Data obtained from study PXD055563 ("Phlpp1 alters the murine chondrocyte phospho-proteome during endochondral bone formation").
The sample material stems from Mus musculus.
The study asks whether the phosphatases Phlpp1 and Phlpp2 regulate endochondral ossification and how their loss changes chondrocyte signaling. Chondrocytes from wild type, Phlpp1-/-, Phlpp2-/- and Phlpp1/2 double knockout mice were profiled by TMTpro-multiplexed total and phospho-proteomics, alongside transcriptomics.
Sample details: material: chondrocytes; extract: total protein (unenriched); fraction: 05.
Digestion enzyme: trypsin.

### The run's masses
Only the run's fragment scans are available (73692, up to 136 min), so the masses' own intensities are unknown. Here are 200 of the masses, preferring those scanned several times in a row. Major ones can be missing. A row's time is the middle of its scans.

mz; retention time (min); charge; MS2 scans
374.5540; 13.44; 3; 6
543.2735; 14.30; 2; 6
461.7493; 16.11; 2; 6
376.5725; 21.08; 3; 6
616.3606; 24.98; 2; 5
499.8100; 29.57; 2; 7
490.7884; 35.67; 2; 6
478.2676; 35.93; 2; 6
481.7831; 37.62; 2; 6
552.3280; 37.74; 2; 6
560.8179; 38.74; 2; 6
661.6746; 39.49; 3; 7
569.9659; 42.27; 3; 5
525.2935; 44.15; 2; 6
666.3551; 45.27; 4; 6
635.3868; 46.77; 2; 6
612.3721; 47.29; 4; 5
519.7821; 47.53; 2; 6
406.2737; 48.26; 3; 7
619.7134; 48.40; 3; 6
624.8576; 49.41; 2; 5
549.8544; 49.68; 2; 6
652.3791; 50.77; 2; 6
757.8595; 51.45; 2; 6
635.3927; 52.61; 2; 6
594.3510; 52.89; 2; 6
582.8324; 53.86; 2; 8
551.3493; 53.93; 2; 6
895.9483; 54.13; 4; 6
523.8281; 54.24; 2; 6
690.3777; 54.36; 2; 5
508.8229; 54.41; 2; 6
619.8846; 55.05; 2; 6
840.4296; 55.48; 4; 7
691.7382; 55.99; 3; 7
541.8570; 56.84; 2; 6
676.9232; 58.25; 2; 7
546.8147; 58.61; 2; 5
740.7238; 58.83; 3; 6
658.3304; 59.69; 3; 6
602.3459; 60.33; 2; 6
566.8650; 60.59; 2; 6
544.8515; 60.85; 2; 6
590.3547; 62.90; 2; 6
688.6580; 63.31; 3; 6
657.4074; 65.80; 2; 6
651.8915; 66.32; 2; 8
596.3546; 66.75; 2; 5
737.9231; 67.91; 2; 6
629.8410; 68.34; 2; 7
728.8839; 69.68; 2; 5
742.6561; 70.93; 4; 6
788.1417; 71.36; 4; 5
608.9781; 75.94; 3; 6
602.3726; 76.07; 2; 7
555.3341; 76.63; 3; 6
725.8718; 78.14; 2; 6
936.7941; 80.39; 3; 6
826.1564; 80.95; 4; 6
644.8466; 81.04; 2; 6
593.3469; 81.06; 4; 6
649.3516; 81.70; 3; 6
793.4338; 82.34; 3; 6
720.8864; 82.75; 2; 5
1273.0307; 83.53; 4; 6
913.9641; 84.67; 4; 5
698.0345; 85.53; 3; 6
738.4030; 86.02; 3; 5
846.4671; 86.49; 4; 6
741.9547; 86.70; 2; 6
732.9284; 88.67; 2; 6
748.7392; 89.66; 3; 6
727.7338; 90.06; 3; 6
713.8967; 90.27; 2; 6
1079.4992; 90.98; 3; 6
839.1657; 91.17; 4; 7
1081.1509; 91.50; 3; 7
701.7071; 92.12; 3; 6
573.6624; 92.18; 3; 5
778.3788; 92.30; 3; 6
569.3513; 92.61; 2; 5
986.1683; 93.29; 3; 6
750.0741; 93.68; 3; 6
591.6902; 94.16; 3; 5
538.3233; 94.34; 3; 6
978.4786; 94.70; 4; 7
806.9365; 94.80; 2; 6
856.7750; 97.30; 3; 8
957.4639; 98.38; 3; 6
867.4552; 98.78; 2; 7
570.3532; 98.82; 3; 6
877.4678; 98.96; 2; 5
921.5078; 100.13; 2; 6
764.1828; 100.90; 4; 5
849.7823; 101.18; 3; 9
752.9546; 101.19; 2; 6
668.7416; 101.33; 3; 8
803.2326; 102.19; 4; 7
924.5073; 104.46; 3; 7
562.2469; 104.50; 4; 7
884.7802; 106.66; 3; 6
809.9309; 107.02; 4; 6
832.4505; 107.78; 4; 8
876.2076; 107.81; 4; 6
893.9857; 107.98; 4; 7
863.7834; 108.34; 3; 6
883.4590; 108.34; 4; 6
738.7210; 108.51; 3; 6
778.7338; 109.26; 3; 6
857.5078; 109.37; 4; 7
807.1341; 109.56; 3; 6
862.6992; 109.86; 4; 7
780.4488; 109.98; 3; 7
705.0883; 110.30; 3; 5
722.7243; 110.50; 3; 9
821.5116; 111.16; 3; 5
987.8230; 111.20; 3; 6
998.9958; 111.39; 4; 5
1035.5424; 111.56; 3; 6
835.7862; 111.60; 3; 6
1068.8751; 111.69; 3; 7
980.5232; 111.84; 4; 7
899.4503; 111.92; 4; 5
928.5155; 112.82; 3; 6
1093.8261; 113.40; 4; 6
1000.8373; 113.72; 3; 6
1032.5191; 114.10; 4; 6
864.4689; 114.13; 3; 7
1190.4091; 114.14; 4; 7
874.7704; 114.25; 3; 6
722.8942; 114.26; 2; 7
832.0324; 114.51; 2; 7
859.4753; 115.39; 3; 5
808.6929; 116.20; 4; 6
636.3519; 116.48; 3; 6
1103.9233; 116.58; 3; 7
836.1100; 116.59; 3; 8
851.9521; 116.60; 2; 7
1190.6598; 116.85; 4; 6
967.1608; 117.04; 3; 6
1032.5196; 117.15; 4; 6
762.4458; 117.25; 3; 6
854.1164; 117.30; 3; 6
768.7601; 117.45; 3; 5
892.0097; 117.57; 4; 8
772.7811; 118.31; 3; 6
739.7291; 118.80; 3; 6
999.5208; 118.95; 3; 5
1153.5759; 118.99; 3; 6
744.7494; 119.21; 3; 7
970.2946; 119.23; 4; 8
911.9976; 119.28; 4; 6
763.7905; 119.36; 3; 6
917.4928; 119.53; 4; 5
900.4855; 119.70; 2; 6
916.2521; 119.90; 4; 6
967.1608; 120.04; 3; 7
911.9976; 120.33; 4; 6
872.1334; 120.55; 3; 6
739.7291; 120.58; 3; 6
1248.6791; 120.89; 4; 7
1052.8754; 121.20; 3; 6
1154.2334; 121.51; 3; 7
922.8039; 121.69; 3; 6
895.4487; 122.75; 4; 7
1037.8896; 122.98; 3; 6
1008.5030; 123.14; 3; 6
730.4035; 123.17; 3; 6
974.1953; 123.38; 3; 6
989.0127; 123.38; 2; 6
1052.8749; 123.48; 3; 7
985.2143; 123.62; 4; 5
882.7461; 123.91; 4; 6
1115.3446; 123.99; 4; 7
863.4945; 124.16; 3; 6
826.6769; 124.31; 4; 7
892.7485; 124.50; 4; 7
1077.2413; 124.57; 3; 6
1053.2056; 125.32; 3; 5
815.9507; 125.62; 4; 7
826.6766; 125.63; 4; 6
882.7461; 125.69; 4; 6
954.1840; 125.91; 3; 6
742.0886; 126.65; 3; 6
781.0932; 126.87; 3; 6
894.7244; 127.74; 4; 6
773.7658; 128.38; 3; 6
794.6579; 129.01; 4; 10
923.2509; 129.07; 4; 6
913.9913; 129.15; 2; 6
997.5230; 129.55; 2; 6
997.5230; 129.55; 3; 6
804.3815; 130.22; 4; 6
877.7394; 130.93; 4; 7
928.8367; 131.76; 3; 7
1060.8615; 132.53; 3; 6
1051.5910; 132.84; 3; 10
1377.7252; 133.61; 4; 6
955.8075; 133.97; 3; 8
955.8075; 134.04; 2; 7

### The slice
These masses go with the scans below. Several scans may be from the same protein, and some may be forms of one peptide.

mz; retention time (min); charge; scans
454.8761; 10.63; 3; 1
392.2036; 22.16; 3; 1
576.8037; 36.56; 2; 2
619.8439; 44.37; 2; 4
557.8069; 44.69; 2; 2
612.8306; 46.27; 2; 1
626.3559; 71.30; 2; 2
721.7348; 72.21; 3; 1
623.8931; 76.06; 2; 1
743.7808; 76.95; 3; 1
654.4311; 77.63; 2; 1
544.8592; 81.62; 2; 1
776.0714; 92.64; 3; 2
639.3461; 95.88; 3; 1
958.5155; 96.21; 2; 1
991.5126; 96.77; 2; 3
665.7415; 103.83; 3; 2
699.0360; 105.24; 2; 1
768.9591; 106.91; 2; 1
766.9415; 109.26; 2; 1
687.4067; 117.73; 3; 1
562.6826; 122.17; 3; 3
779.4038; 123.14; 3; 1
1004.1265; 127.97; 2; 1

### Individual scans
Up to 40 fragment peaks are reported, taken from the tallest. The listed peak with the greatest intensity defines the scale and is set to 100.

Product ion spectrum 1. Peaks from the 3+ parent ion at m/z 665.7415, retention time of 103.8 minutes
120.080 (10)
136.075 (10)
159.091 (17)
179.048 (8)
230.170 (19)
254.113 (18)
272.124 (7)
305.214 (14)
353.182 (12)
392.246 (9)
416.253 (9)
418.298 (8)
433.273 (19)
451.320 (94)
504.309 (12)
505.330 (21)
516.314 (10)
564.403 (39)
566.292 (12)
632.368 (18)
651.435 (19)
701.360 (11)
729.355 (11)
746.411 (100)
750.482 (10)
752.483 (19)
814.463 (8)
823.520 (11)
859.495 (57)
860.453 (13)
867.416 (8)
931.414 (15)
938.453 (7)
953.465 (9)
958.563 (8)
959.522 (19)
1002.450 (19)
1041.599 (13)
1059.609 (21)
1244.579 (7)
Candidate sequences:
  (tmtpro)-QAQNIVTLATSIK(tmtpro)	confident, 99%
From: Citramalyl-CoA lyase, mitochondrial (Clybl, Q8R4N0)
Peaks accounted for: intact tag 305.214, b1 433.273, y1 451.320, b2 504.309, y2 564.403, b3 632.368, y3 651.435, b4 746.411, y4 752.483, y5 823.520, b5 859.495, b6 958.563, b7-H2O 1041.599, b7 1059.609
Looks chimeric with: (tmtpro)-M(ox)NYSDAIEWLK(tmtpro) (3+, m/z 665.36): b2 566.292, b3 729.355, y3 750.482, b5 931.414, b6 1002.450, b8 1244.579

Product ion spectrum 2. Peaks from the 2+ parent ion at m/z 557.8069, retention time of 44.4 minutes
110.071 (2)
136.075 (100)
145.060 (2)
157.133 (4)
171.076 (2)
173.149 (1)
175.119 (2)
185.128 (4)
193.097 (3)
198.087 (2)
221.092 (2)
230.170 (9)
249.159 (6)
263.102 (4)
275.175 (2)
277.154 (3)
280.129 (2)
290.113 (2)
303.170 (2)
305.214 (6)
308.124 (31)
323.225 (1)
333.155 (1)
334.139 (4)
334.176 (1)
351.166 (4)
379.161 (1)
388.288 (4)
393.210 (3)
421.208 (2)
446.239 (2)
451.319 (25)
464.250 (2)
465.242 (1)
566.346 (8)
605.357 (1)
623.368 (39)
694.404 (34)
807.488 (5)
Candidate sequences:
  SGYLAGDK(tmtpro)	confident, 99%
From: Moesin (Msn, P26041)
Peaks accounted for: imm. Y 136.075, b2 145.060, int(LA-CO) 157.133, int(LA) 185.128, int(GY-CO) 193.097, int(GY) 221.092, int(YL-CO) 249.159, int(YL) 277.154, a3 280.129, b3-H2O 290.113, intact tag 305.214, b3 308.124, int(GYL) 334.176, a4 393.210, b4 421.208, y1 451.319, y2 566.346, y3-H2O 605.357, y3 623.368, y4 694.404, y5 807.488

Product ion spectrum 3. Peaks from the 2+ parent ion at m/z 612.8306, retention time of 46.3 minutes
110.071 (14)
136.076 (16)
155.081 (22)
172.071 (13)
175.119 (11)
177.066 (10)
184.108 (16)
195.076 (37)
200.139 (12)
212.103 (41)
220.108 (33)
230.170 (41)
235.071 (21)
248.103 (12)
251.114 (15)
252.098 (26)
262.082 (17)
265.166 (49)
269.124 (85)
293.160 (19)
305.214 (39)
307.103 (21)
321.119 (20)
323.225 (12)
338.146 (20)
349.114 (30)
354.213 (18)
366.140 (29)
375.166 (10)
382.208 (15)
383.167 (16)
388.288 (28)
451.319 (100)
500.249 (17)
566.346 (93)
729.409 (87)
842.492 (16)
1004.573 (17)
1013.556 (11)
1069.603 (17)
Candidate sequences: no peptide assigned

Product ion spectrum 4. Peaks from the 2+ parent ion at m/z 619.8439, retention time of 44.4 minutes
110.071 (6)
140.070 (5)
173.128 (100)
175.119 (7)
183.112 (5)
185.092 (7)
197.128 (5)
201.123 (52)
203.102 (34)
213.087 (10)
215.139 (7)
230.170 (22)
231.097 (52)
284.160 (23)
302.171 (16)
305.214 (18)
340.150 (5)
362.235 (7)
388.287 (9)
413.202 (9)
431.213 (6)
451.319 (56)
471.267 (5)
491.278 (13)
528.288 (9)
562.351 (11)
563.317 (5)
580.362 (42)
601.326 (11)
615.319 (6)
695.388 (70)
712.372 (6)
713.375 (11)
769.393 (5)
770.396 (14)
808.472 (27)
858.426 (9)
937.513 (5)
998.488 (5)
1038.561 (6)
Candidate sequences:
  TVTEIDEK(tmtpro)	confident, 99%
From: Proteasome activator complex subunit 3 (Psme3, P61290)
Peaks accounted for: a2 173.128, b2-H2O 183.112, b2 201.123, int(TE-CO) 203.102, int(TE-H2O) 213.087, int(TE) 231.097, b3-H2O 284.160, b3 302.171, intact tag 305.214, b4-H2O 413.202, b4 431.213, y1 451.319, y2-H2O 562.351, y2 580.362, y3 695.388, y4 808.472, y5 937.513, y6 1038.561

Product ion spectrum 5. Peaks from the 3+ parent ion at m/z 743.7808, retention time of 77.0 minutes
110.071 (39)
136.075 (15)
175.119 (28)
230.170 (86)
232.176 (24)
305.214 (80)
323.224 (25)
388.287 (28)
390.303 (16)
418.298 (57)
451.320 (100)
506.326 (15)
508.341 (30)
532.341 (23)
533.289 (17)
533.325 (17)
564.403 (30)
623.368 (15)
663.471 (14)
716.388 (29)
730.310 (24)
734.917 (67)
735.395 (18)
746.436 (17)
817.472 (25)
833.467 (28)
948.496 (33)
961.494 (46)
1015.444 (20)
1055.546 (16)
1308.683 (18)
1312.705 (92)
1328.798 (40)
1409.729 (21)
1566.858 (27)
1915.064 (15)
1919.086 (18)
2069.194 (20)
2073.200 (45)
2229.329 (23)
Candidate sequences:
  (tmtpro)-LNTAEDAK(tmtpro)DVIK(tmtpro)	confident, 99%
From: Ran GTPase-activating protein 1 (Rangap1, P46061)
Peaks accounted for: intact tag 305.214, a1 390.303, b1 418.298, y1 451.320, b2 532.341, y2 564.403, y3 663.471, b5 833.467, b6 948.496, b9 1566.858, p 2229.329

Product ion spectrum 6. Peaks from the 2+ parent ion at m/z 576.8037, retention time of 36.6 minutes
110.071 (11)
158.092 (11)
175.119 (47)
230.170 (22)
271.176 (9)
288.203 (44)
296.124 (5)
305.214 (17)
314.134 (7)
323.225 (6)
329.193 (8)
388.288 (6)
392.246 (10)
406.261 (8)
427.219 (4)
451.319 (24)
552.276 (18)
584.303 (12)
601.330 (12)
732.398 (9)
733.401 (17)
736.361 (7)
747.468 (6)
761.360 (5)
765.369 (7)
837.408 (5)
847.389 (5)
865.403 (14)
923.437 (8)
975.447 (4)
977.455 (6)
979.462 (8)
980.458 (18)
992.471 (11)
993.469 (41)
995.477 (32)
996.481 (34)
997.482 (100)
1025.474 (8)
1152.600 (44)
Candidate sequences:
  (tmtpro)-SC(cam)PSELR	confident, 98%
From: Piezo-type mechanosensitive ion channel component 1 (Piezo1, E2JF22)
Peaks accounted for: y1-NH3 158.092, y1 175.119, y2-NH3 271.176, y2 288.203, int(PSE-H2O) 296.124, intact tag 305.214, int(PSE) 314.134, b1 392.246, int(PSEL) 427.219, b2 552.276, y5-NH3 584.303, y5 601.330, b4 736.361, y6 761.360, a5 837.408, b5-H2O 847.389, b5 865.403, p 1152.600

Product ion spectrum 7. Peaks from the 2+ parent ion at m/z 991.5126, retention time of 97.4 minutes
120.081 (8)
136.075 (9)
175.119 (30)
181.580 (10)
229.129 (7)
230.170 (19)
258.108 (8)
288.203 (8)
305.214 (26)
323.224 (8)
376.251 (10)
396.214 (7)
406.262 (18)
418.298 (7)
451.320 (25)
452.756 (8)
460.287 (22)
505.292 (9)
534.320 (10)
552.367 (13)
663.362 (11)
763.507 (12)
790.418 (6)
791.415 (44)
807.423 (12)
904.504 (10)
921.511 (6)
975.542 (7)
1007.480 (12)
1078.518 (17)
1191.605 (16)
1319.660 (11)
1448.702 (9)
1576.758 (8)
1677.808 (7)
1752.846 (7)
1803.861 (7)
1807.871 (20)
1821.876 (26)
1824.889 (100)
Candidate sequences:
  (tmtpro)-TQEQLASEMAELTAR	confident, 99%
From: Moesin (Msn, P26041)
Peaks accounted for: y1 175.119, y2-NH3 229.129, int(QE) 258.108, intact tag 305.214, b1 406.262, y4 460.287, b2 534.320, b3 663.362, b4 791.415, b5 904.504, b6 975.542, y9 1007.480, y10 1078.518, b8 1191.605, y12 1319.660, y13 1448.702, y14 1576.758

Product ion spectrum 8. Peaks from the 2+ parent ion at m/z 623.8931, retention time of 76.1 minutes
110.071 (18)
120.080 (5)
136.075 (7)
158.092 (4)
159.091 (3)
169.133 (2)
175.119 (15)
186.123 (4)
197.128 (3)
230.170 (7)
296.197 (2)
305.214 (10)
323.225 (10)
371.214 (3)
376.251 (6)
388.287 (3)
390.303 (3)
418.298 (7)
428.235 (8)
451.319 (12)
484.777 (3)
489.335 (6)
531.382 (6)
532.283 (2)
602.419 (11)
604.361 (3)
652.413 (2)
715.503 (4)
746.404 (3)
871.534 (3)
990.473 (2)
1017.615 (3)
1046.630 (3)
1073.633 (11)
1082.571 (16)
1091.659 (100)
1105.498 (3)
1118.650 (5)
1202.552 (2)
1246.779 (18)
Candidate sequences:
  (tmtpro)-ALLITNAAR	confident, 99%
From: Multidrug resistance-associated protein 1 (Abcc1, O35379)
Peaks accounted for: y1-NH3 158.092, y1 175.119, intact tag 305.214, y7-NH3^2 371.214, b1 376.251, b2 489.335, y5 532.283, b3 602.419, b4 715.503, y8 871.534, p 1246.779
Looks chimeric with: (tmtpro)-LIHPDEDISLEER (3+, m/z 624.00): b2 531.382, y6 746.404, y8 990.473, y9 1105.498, y10 1202.552

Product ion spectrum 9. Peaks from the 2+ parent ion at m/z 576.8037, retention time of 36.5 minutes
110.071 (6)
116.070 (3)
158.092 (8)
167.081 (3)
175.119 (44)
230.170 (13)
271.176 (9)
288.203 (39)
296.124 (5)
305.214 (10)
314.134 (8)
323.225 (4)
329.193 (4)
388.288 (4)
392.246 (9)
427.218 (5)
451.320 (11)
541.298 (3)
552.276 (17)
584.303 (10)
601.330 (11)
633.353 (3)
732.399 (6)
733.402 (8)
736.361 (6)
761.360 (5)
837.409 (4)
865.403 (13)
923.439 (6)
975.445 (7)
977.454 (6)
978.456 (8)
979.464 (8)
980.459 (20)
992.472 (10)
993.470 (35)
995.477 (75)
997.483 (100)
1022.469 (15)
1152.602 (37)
The same precursor as scan 6 and at about the same time. Recurring here: scan 6's b1, b2, b4, b5, y1, y2, y5 and y6.
Candidate sequences:
  (tmtpro)-SC(cam)PSELR	confident, 99%
From: Piezo-type mechanosensitive ion channel component 1 (Piezo1, E2JF22)
Peaks accounted for: y1-NH3 158.092, y1 175.119, y2-NH3 271.176, y2 288.203, int(PSE-H2O) 296.124, intact tag 305.214, int(PSE) 314.134, b1 392.246, int(PSEL) 427.218, b2 552.276, y5-NH3 584.303, y5 601.330, b4 736.361, y6 761.360, a5 837.409, b5 865.403, p 1152.602

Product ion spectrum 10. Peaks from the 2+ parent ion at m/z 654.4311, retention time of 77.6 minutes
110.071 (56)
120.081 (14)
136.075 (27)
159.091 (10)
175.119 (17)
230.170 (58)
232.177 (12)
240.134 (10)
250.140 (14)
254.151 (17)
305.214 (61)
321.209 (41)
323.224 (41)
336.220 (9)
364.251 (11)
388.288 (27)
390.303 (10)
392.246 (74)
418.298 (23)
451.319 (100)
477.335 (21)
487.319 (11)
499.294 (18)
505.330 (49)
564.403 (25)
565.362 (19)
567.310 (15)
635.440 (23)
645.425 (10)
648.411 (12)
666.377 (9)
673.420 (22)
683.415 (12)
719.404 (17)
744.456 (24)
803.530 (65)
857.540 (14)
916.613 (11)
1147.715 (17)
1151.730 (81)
Candidate sequences:
  (tmtpro)-SLPAALK(tmtpro)	confident, 99%
From: Fibronectin type-III domain-containing protein 3A (Fndc3a, Q8BX90)
Peaks accounted for: int(PAA) 240.134, intact tag 305.214, a1 364.251, b1 392.246, y1 451.319, a2 477.335, b2-H2O 487.319, b2 505.330, y2 564.403, y3 635.440, p-H2O^2 645.425, b4 673.420, b5 744.456, y5 803.530, b6 857.540, y6 916.613

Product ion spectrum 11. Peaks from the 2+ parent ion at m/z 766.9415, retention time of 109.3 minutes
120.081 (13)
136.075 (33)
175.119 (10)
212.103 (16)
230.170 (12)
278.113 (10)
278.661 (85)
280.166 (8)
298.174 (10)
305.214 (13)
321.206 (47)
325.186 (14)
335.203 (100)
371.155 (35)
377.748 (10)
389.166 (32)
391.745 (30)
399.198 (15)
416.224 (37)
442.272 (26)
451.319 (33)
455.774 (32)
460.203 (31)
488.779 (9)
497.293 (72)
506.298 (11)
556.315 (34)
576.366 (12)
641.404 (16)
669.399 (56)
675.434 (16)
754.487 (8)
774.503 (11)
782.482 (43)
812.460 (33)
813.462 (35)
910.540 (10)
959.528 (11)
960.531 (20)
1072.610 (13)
Candidate sequences:
  (tmtpro)-HNLLQTLYNI	likely, 70%
  something else	unlikely, 30%
From: Ran GTPase-activating protein 1 (Rangap1, P46061), if the peptide is right
Peaks accounted for: imm. Y 136.075, intact tag 305.214, b1 442.272, b5^2 455.774, b6-H2O^2 497.293, b6^2 506.298, b2 556.315, a3 641.404, b3 669.399, a4 754.487, b4 782.482, b5 910.540, y8-NH3 960.531

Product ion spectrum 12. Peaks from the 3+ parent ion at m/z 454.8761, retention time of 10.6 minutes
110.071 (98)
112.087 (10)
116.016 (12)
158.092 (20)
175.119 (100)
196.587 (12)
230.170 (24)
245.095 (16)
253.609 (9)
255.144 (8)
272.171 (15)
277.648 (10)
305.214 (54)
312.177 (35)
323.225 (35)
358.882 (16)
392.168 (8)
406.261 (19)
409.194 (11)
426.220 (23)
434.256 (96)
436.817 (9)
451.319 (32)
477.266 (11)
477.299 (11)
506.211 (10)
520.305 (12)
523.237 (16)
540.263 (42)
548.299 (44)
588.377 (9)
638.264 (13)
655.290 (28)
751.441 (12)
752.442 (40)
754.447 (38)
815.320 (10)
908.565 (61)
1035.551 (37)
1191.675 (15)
Candidate sequences:
  (tmtpro)-ENC(cam)DNNHR	confident, 99%
From: Elongator complex protein 4 (Elp4, Q9ER73)
Peaks accounted for: imm. H 110.071, imm. R-NH3 112.087, y1-NH3 158.092, y1 175.119, intact tag 305.214, y2 312.177, a1 406.261, y3-NH3 409.194, y3 426.220, b1 434.256, a2 520.305, y4-NH3 523.237, y4 540.263, b2 548.299, y5-NH3 638.264, y5 655.290, y6 815.320

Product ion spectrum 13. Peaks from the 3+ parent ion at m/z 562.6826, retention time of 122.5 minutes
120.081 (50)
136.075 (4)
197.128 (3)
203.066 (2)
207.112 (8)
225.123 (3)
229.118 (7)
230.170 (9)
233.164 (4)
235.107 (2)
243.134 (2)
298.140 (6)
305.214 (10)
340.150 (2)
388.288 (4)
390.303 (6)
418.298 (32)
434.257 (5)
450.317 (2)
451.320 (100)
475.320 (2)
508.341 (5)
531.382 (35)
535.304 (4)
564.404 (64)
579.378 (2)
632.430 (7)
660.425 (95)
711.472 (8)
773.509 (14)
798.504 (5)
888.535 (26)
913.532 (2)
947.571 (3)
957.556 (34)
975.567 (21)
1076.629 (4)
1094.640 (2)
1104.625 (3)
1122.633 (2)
Candidate sequences:
  (tmtpro)-LLELDSFLK(tmtpro)	confident, 99%
From: Proteasome activator complex subunit 3 (Psme3, P61290)
Peaks accounted for: imm. F 120.081, int(DS) 203.066, int(SF-CO) 207.112, int(LE-H2O) 225.123, int(LD) 229.118, int(SF) 235.107, int(LE) 243.134, intact tag 305.214, a1 390.303, b1 418.298, y1 451.320, b2 531.382, y2 564.404, a3 632.430, b3 660.425, y3 711.472, b4 773.509, y4 798.504, b5 888.535, y5 913.532, a6 947.571, b6-H2O 957.556, b6 975.567, a7 1094.640, b7-H2O 1104.625, b7 1122.633

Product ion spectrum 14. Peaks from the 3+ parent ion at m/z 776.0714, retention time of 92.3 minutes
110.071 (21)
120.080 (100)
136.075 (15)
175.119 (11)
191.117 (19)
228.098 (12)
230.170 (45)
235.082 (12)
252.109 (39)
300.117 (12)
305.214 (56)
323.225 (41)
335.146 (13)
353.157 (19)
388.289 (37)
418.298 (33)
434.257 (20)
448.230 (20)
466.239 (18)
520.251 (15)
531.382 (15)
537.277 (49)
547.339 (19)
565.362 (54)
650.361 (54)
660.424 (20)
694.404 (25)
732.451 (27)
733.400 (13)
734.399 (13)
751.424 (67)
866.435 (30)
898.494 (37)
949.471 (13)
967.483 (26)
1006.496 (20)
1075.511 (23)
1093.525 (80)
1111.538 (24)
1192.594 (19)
Candidate sequences:
  NHTLALTDTGSVFAFGENK(tmtpro)	confident, 99%
From: Protein RCC2 (Rcc2, Q8BK67)
Peaks accounted for: imm. H 110.071, imm. F 120.080, b2-NH3 235.082, b2 252.109, intact tag 305.214, b3-H2O 335.146, b3 353.157, b4-H2O 448.230, b4 466.239, b5-NH3 520.251, b5 537.277, y2 565.362, b6 650.361, y3 694.404, b7-H2O 733.400, y4-NH3 734.399, b8 866.435, y5 898.494, b9-H2O 949.471, b9 967.483, b10-H2O 1006.496, b11-H2O 1093.525, b11 1111.538, b12-H2O 1192.594

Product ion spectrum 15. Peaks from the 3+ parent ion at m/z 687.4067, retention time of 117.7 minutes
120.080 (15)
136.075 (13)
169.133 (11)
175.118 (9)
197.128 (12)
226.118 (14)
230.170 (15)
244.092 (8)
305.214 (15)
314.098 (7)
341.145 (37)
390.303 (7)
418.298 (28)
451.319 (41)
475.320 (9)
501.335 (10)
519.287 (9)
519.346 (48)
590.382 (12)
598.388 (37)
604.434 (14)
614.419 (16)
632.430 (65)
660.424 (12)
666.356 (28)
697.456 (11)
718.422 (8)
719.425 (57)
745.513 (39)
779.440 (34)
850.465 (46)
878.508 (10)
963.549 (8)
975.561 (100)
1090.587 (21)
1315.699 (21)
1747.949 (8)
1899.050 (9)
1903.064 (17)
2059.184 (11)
Candidate sequences:
  (tmtpro)-ITIIPQDPVLFSGSLR	confident, 99%
From: Multidrug resistance-associated protein 1 (Abcc1, O35379)
Peaks accounted for: imm. F 120.080, int(PV-CO) 169.133, y1 175.118, int(PV) 197.128, int(PQ) 226.118, int(QD) 244.092, intact tag 305.214, int(PQD) 341.145, a1 390.303, b1 418.298, b2-H2O 501.335, y5 519.287, b2 519.346, a3 604.434, b3-H2O 614.419, b3 632.430, y6 666.356, b4 745.513, y7 779.440, y8 878.508, y9 975.561, y10 1090.587, y12 1315.699
Looks chimeric with: (tmtpro)-TLAEMIDDTAVFK(tmtpro) (3+, m/z 688.05): y1 451.319, b3 590.382, y2 598.388, y3 697.456, b4 719.425, b5 850.465, b6 963.549

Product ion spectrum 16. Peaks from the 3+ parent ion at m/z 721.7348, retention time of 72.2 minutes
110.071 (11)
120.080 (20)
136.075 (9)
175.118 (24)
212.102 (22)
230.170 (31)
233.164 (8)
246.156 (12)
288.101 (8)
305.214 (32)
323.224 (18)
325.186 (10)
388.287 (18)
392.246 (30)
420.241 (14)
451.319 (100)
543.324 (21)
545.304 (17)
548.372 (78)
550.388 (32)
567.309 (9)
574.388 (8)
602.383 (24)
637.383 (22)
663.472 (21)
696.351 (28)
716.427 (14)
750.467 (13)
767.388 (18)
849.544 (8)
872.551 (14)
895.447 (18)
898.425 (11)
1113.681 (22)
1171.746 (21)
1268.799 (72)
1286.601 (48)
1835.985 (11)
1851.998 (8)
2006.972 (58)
Candidate sequences:
  (tmtpro)-SPLNQGDSSTPNLPK(tmtpro)	probable, 90%
From: Histone lysine acetyltransferase CREBBP (Crebbp, P45481)
Peaks accounted for: intact tag 305.214, int(PLN) 325.186, b1 392.246, y1 451.319, y2 548.372, a3 574.388, b3 602.383, b4 716.427, y5 872.551

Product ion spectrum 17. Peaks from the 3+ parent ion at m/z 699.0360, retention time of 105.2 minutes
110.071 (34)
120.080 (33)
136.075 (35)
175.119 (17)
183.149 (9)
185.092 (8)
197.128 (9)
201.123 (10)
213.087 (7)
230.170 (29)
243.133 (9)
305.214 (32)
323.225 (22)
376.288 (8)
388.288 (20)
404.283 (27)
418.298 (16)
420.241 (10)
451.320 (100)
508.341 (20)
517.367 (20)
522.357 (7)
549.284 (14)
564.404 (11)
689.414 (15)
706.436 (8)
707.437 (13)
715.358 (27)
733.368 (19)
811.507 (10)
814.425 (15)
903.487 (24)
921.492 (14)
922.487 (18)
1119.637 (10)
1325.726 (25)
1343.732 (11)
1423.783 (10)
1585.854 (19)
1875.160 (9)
Candidate sequences: unknown

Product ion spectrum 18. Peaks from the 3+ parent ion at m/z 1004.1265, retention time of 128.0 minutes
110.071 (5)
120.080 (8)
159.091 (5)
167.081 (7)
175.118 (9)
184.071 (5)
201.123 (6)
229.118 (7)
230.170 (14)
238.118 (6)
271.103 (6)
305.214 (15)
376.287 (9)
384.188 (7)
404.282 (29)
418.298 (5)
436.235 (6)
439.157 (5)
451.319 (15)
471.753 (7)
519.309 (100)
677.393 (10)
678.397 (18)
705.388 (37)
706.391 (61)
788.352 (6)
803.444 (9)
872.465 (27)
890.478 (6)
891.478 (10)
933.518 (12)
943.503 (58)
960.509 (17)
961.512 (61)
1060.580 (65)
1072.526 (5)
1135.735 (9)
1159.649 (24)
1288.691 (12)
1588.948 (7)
Candidate sequences: no reliable match

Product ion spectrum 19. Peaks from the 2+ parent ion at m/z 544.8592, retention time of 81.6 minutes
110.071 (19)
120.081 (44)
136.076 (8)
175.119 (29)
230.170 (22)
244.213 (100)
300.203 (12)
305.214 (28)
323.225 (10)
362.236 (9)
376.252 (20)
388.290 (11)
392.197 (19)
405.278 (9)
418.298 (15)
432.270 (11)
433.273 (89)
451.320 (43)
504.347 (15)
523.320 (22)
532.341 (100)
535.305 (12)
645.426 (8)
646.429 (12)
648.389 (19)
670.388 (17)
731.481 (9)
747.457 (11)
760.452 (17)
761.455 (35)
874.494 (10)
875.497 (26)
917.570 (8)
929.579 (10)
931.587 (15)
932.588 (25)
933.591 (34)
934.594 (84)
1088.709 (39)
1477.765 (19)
Candidate sequences:
  (tmtpro)-AALGILAR	probable, 90%
From: Uncharacterized protein (Kcnmb4os2, Q9CUD7)
Peaks accounted for: y1 175.119, intact tag 305.214, b1 376.252, p 1088.709

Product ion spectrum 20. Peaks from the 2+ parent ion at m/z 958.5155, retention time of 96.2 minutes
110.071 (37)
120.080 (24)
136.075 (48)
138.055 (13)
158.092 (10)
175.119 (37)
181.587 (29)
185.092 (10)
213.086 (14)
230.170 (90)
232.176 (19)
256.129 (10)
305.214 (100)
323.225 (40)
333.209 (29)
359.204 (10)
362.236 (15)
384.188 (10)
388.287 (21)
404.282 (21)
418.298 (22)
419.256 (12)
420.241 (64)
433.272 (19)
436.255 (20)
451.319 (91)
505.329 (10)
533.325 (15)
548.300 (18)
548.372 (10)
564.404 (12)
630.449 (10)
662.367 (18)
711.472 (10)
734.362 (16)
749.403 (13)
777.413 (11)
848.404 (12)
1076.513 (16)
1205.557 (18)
Candidate sequences:
  (tmtpro)-GGEADNLDEFLK(tmtpro)	confident, 99%
From: Double-strand-break repair protein rad21 homolog (Rad21, Q61550)
Peaks accounted for: imm. F 120.080, intact tag 305.214, b1 362.236, b2 419.256, y1 451.319, b3 548.300, y2 564.404, y3 711.472, b5 734.362, b6 848.404, b8 1076.513, b9 1205.557

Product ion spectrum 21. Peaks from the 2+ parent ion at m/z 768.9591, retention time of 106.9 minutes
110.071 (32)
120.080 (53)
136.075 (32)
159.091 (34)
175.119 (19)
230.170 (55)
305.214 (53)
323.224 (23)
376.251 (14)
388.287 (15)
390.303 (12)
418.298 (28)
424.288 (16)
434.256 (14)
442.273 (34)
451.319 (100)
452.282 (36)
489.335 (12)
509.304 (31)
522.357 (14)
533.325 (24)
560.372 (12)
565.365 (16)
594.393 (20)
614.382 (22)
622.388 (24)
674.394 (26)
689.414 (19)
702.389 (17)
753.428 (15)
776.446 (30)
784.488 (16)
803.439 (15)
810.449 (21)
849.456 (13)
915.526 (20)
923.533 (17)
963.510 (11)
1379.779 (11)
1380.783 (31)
Candidate sequences:
  (tmtpro)-FGIMGLYK(tmtpro)	confident, 99%
From: Peroxisomal membrane protein PMP34 (Slc25a17, O70579)
Peaks accounted for: imm. F 120.080, imm. Y 136.075, intact tag 305.214, a1 424.288, y1 451.319, b1 452.282, b2 509.304, a3 594.393, y2 614.382, b3 622.388, b4 753.428, y4 784.488, b5 810.449, y5 915.526, b6 923.533

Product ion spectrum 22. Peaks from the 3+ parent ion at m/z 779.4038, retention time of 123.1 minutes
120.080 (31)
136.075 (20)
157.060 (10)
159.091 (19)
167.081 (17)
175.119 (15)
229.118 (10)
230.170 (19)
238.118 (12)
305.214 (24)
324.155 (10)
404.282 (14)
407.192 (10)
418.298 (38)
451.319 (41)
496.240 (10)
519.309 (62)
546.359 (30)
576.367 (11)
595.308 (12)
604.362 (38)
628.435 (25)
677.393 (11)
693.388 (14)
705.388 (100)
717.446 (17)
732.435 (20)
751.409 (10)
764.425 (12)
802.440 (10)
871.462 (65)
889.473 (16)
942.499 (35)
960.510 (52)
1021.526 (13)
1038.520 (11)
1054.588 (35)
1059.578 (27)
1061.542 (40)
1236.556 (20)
Candidate sequences:
  (tmtpro)-EGILNDDIYC(cam)PPETAVLL	possible, 60%
  something else	possible, 40%
From: Moesin (Msn, P26041), if the peptide is right
Peaks accounted for: imm. Y 136.075, intact tag 305.214, a3 576.367, b3 604.362, b4 717.446, b7 1061.542

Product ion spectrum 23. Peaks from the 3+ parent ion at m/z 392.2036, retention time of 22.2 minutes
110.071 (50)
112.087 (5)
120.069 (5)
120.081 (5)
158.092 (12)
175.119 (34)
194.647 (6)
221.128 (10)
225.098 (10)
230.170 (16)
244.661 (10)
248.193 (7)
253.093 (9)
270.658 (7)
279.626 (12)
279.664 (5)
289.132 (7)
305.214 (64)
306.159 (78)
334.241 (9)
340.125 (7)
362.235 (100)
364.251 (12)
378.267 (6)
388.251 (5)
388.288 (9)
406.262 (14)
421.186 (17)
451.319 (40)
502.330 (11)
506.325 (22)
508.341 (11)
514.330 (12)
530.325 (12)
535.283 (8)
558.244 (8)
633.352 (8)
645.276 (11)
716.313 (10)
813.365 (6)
Candidate sequences:
  (tmtpro)-GPASHDMR	confident, 99%
From: Cleavage stimulation factor subunit 2 tau variant (Cstf2t, Q8C7E9)
Peaks accounted for: imm. H 110.071, imm. R-NH3 112.087, y1-NH3 158.092, y1 175.119, int(SH) 225.098, int(HD) 253.093, y4^2 279.626, y2-NH3 289.132, intact tag 305.214, y2 306.159, a1 334.241, int(SHD) 340.125, b1 362.235, y3 421.186, a3 502.330, b3 530.325, y4 558.244, y5 645.276, y6 716.313, y7 813.365

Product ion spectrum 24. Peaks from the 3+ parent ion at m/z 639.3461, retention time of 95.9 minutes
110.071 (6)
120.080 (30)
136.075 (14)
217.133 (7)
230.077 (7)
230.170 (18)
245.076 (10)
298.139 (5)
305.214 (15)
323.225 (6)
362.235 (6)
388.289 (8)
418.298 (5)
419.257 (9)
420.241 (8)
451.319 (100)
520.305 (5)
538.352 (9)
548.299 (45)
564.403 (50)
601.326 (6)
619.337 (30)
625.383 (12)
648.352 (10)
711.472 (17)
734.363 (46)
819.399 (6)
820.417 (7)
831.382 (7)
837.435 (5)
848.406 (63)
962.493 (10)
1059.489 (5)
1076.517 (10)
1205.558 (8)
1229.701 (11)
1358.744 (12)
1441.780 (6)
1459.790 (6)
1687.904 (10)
Same neutral mass as scan 20, at another charge and at about the same time. The peaks in common include that scan's b3, b5, b6, b8, b9, y1, y2 and y3.
Candidate sequences:
  (tmtpro)-GGEADNLDEFLK(tmtpro)	confident, 99%
From: Double-strand-break repair protein rad21 homolog (Rad21, Q61550)
Peaks accounted for: imm. F 120.080, int(DN) 230.077, int(DE) 245.076, intact tag 305.214, b1 362.235, b2 419.257, y1 451.319, a3 520.305, b3 548.299, y2 564.403, b4-H2O 601.326, b4 619.337, y3 711.472, b5 734.363, a6 820.417, b6-NH3 831.382, b6 848.406, b8-NH3 1059.489, b8 1076.517, b9 1205.558

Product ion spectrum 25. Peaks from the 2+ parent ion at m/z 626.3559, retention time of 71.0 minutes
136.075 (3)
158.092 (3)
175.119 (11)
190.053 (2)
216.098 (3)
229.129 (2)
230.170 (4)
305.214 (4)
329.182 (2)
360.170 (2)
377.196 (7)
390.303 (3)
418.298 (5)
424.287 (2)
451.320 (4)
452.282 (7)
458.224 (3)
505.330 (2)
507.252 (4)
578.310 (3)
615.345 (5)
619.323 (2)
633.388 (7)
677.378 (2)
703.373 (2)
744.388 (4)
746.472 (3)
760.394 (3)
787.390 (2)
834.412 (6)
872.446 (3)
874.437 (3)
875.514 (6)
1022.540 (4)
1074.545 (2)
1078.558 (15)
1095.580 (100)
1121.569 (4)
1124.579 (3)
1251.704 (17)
Candidate sequences:
  (tmtpro)-ISQLEMAR	confident, 99%
From: Moesin (Msn, P26041)
Peaks accounted for: y1-NH3 158.092, y1 175.119, y2-NH3 229.129, intact tag 305.214, int(SQL) 329.182, y3-NH3 360.170, y3 377.196, a1 390.303, b1 418.298, int(SQLE) 458.224, b2 505.330, y5 619.323, b3 633.388, b4 746.472, y7 834.412, b5 875.514, p 1251.704

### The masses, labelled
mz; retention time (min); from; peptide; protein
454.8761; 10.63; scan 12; (tmtpro)-ENC(cam)DNNHR; Elp4
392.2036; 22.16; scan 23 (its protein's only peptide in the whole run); (tmtpro)-GPASHDMR; Cstf2t (rests on one peptide)
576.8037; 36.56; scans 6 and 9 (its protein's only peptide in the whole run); (tmtpro)-SC(cam)PSELR; Piezo1 (rests on one peptide)
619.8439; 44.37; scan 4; TVTEIDEK(tmtpro); Psme3
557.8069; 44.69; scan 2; SGYLAGDK(tmtpro); Msn
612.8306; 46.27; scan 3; unassigned; -
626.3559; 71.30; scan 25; (tmtpro)-ISQLEMAR; Msn
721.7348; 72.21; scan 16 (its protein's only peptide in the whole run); (tmtpro)-SPLNQGDSSTPNLPK(tmtpro); Crebbp (rests on one peptide)
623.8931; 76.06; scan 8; (tmtpro)-ALLITNAAR; Abcc1
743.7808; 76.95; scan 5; (tmtpro)-LNTAEDAK(tmtpro)DVIK(tmtpro); Rangap1
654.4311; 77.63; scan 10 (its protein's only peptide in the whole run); (tmtpro)-SLPAALK(tmtpro); Fndc3a (rests on one peptide)
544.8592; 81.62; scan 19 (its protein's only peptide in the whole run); (tmtpro)-AALGILAR; Kcnmb4os2 (rests on one peptide)
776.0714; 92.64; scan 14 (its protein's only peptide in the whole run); NHTLALTDTGSVFAFGENK(tmtpro); Rcc2 (rests on one peptide)
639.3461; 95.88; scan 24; (tmtpro)-GGEADNLDEFLK(tmtpro); Rad21
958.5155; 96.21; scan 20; (tmtpro)-GGEADNLDEFLK(tmtpro); Rad21
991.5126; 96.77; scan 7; (tmtpro)-TQEQLASEMAELTAR; Msn
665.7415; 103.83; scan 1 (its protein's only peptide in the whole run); (tmtpro)-QAQNIVTLATSIK(tmtpro); Clybl (rests on one peptide)
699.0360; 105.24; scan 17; unassigned; -
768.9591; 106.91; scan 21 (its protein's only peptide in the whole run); (tmtpro)-FGIMGLYK(tmtpro); Slc25a17 (rests on one peptide)
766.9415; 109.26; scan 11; (tmtpro)-HNLLQTLYNI (uncertain); Rangap1, if the peptide is right
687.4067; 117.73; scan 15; (tmtpro)-ITIIPQDPVLFSGSLR; Abcc1
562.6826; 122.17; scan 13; (tmtpro)-LLELDSFLK(tmtpro); Psme3
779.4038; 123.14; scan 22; (tmtpro)-EGILNDDIYC(cam)PPETAVLL (uncertain); Msn, if the peptide is right
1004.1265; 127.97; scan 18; unassigned; -

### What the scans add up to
- Scans 2, 7 and 25: 3 peptides of Moesin (Msn, P26041). These scans cover residues 144-151 and 413-435 of its 577 residues. Scan 22 may belong here too.
- Scans 4 and 13: 2 peptides of Proteasome activator complex subunit 3 (Psme3, P61290). These scans cover residues 38-46 and 205-212 of its 254 residues.
- Scans 8 and 15: 2 peptides of Multidrug resistance-associated protein 1 (Abcc1, O35379). These scans cover residues 408-416 and 1367-1382 of its 1528 residues.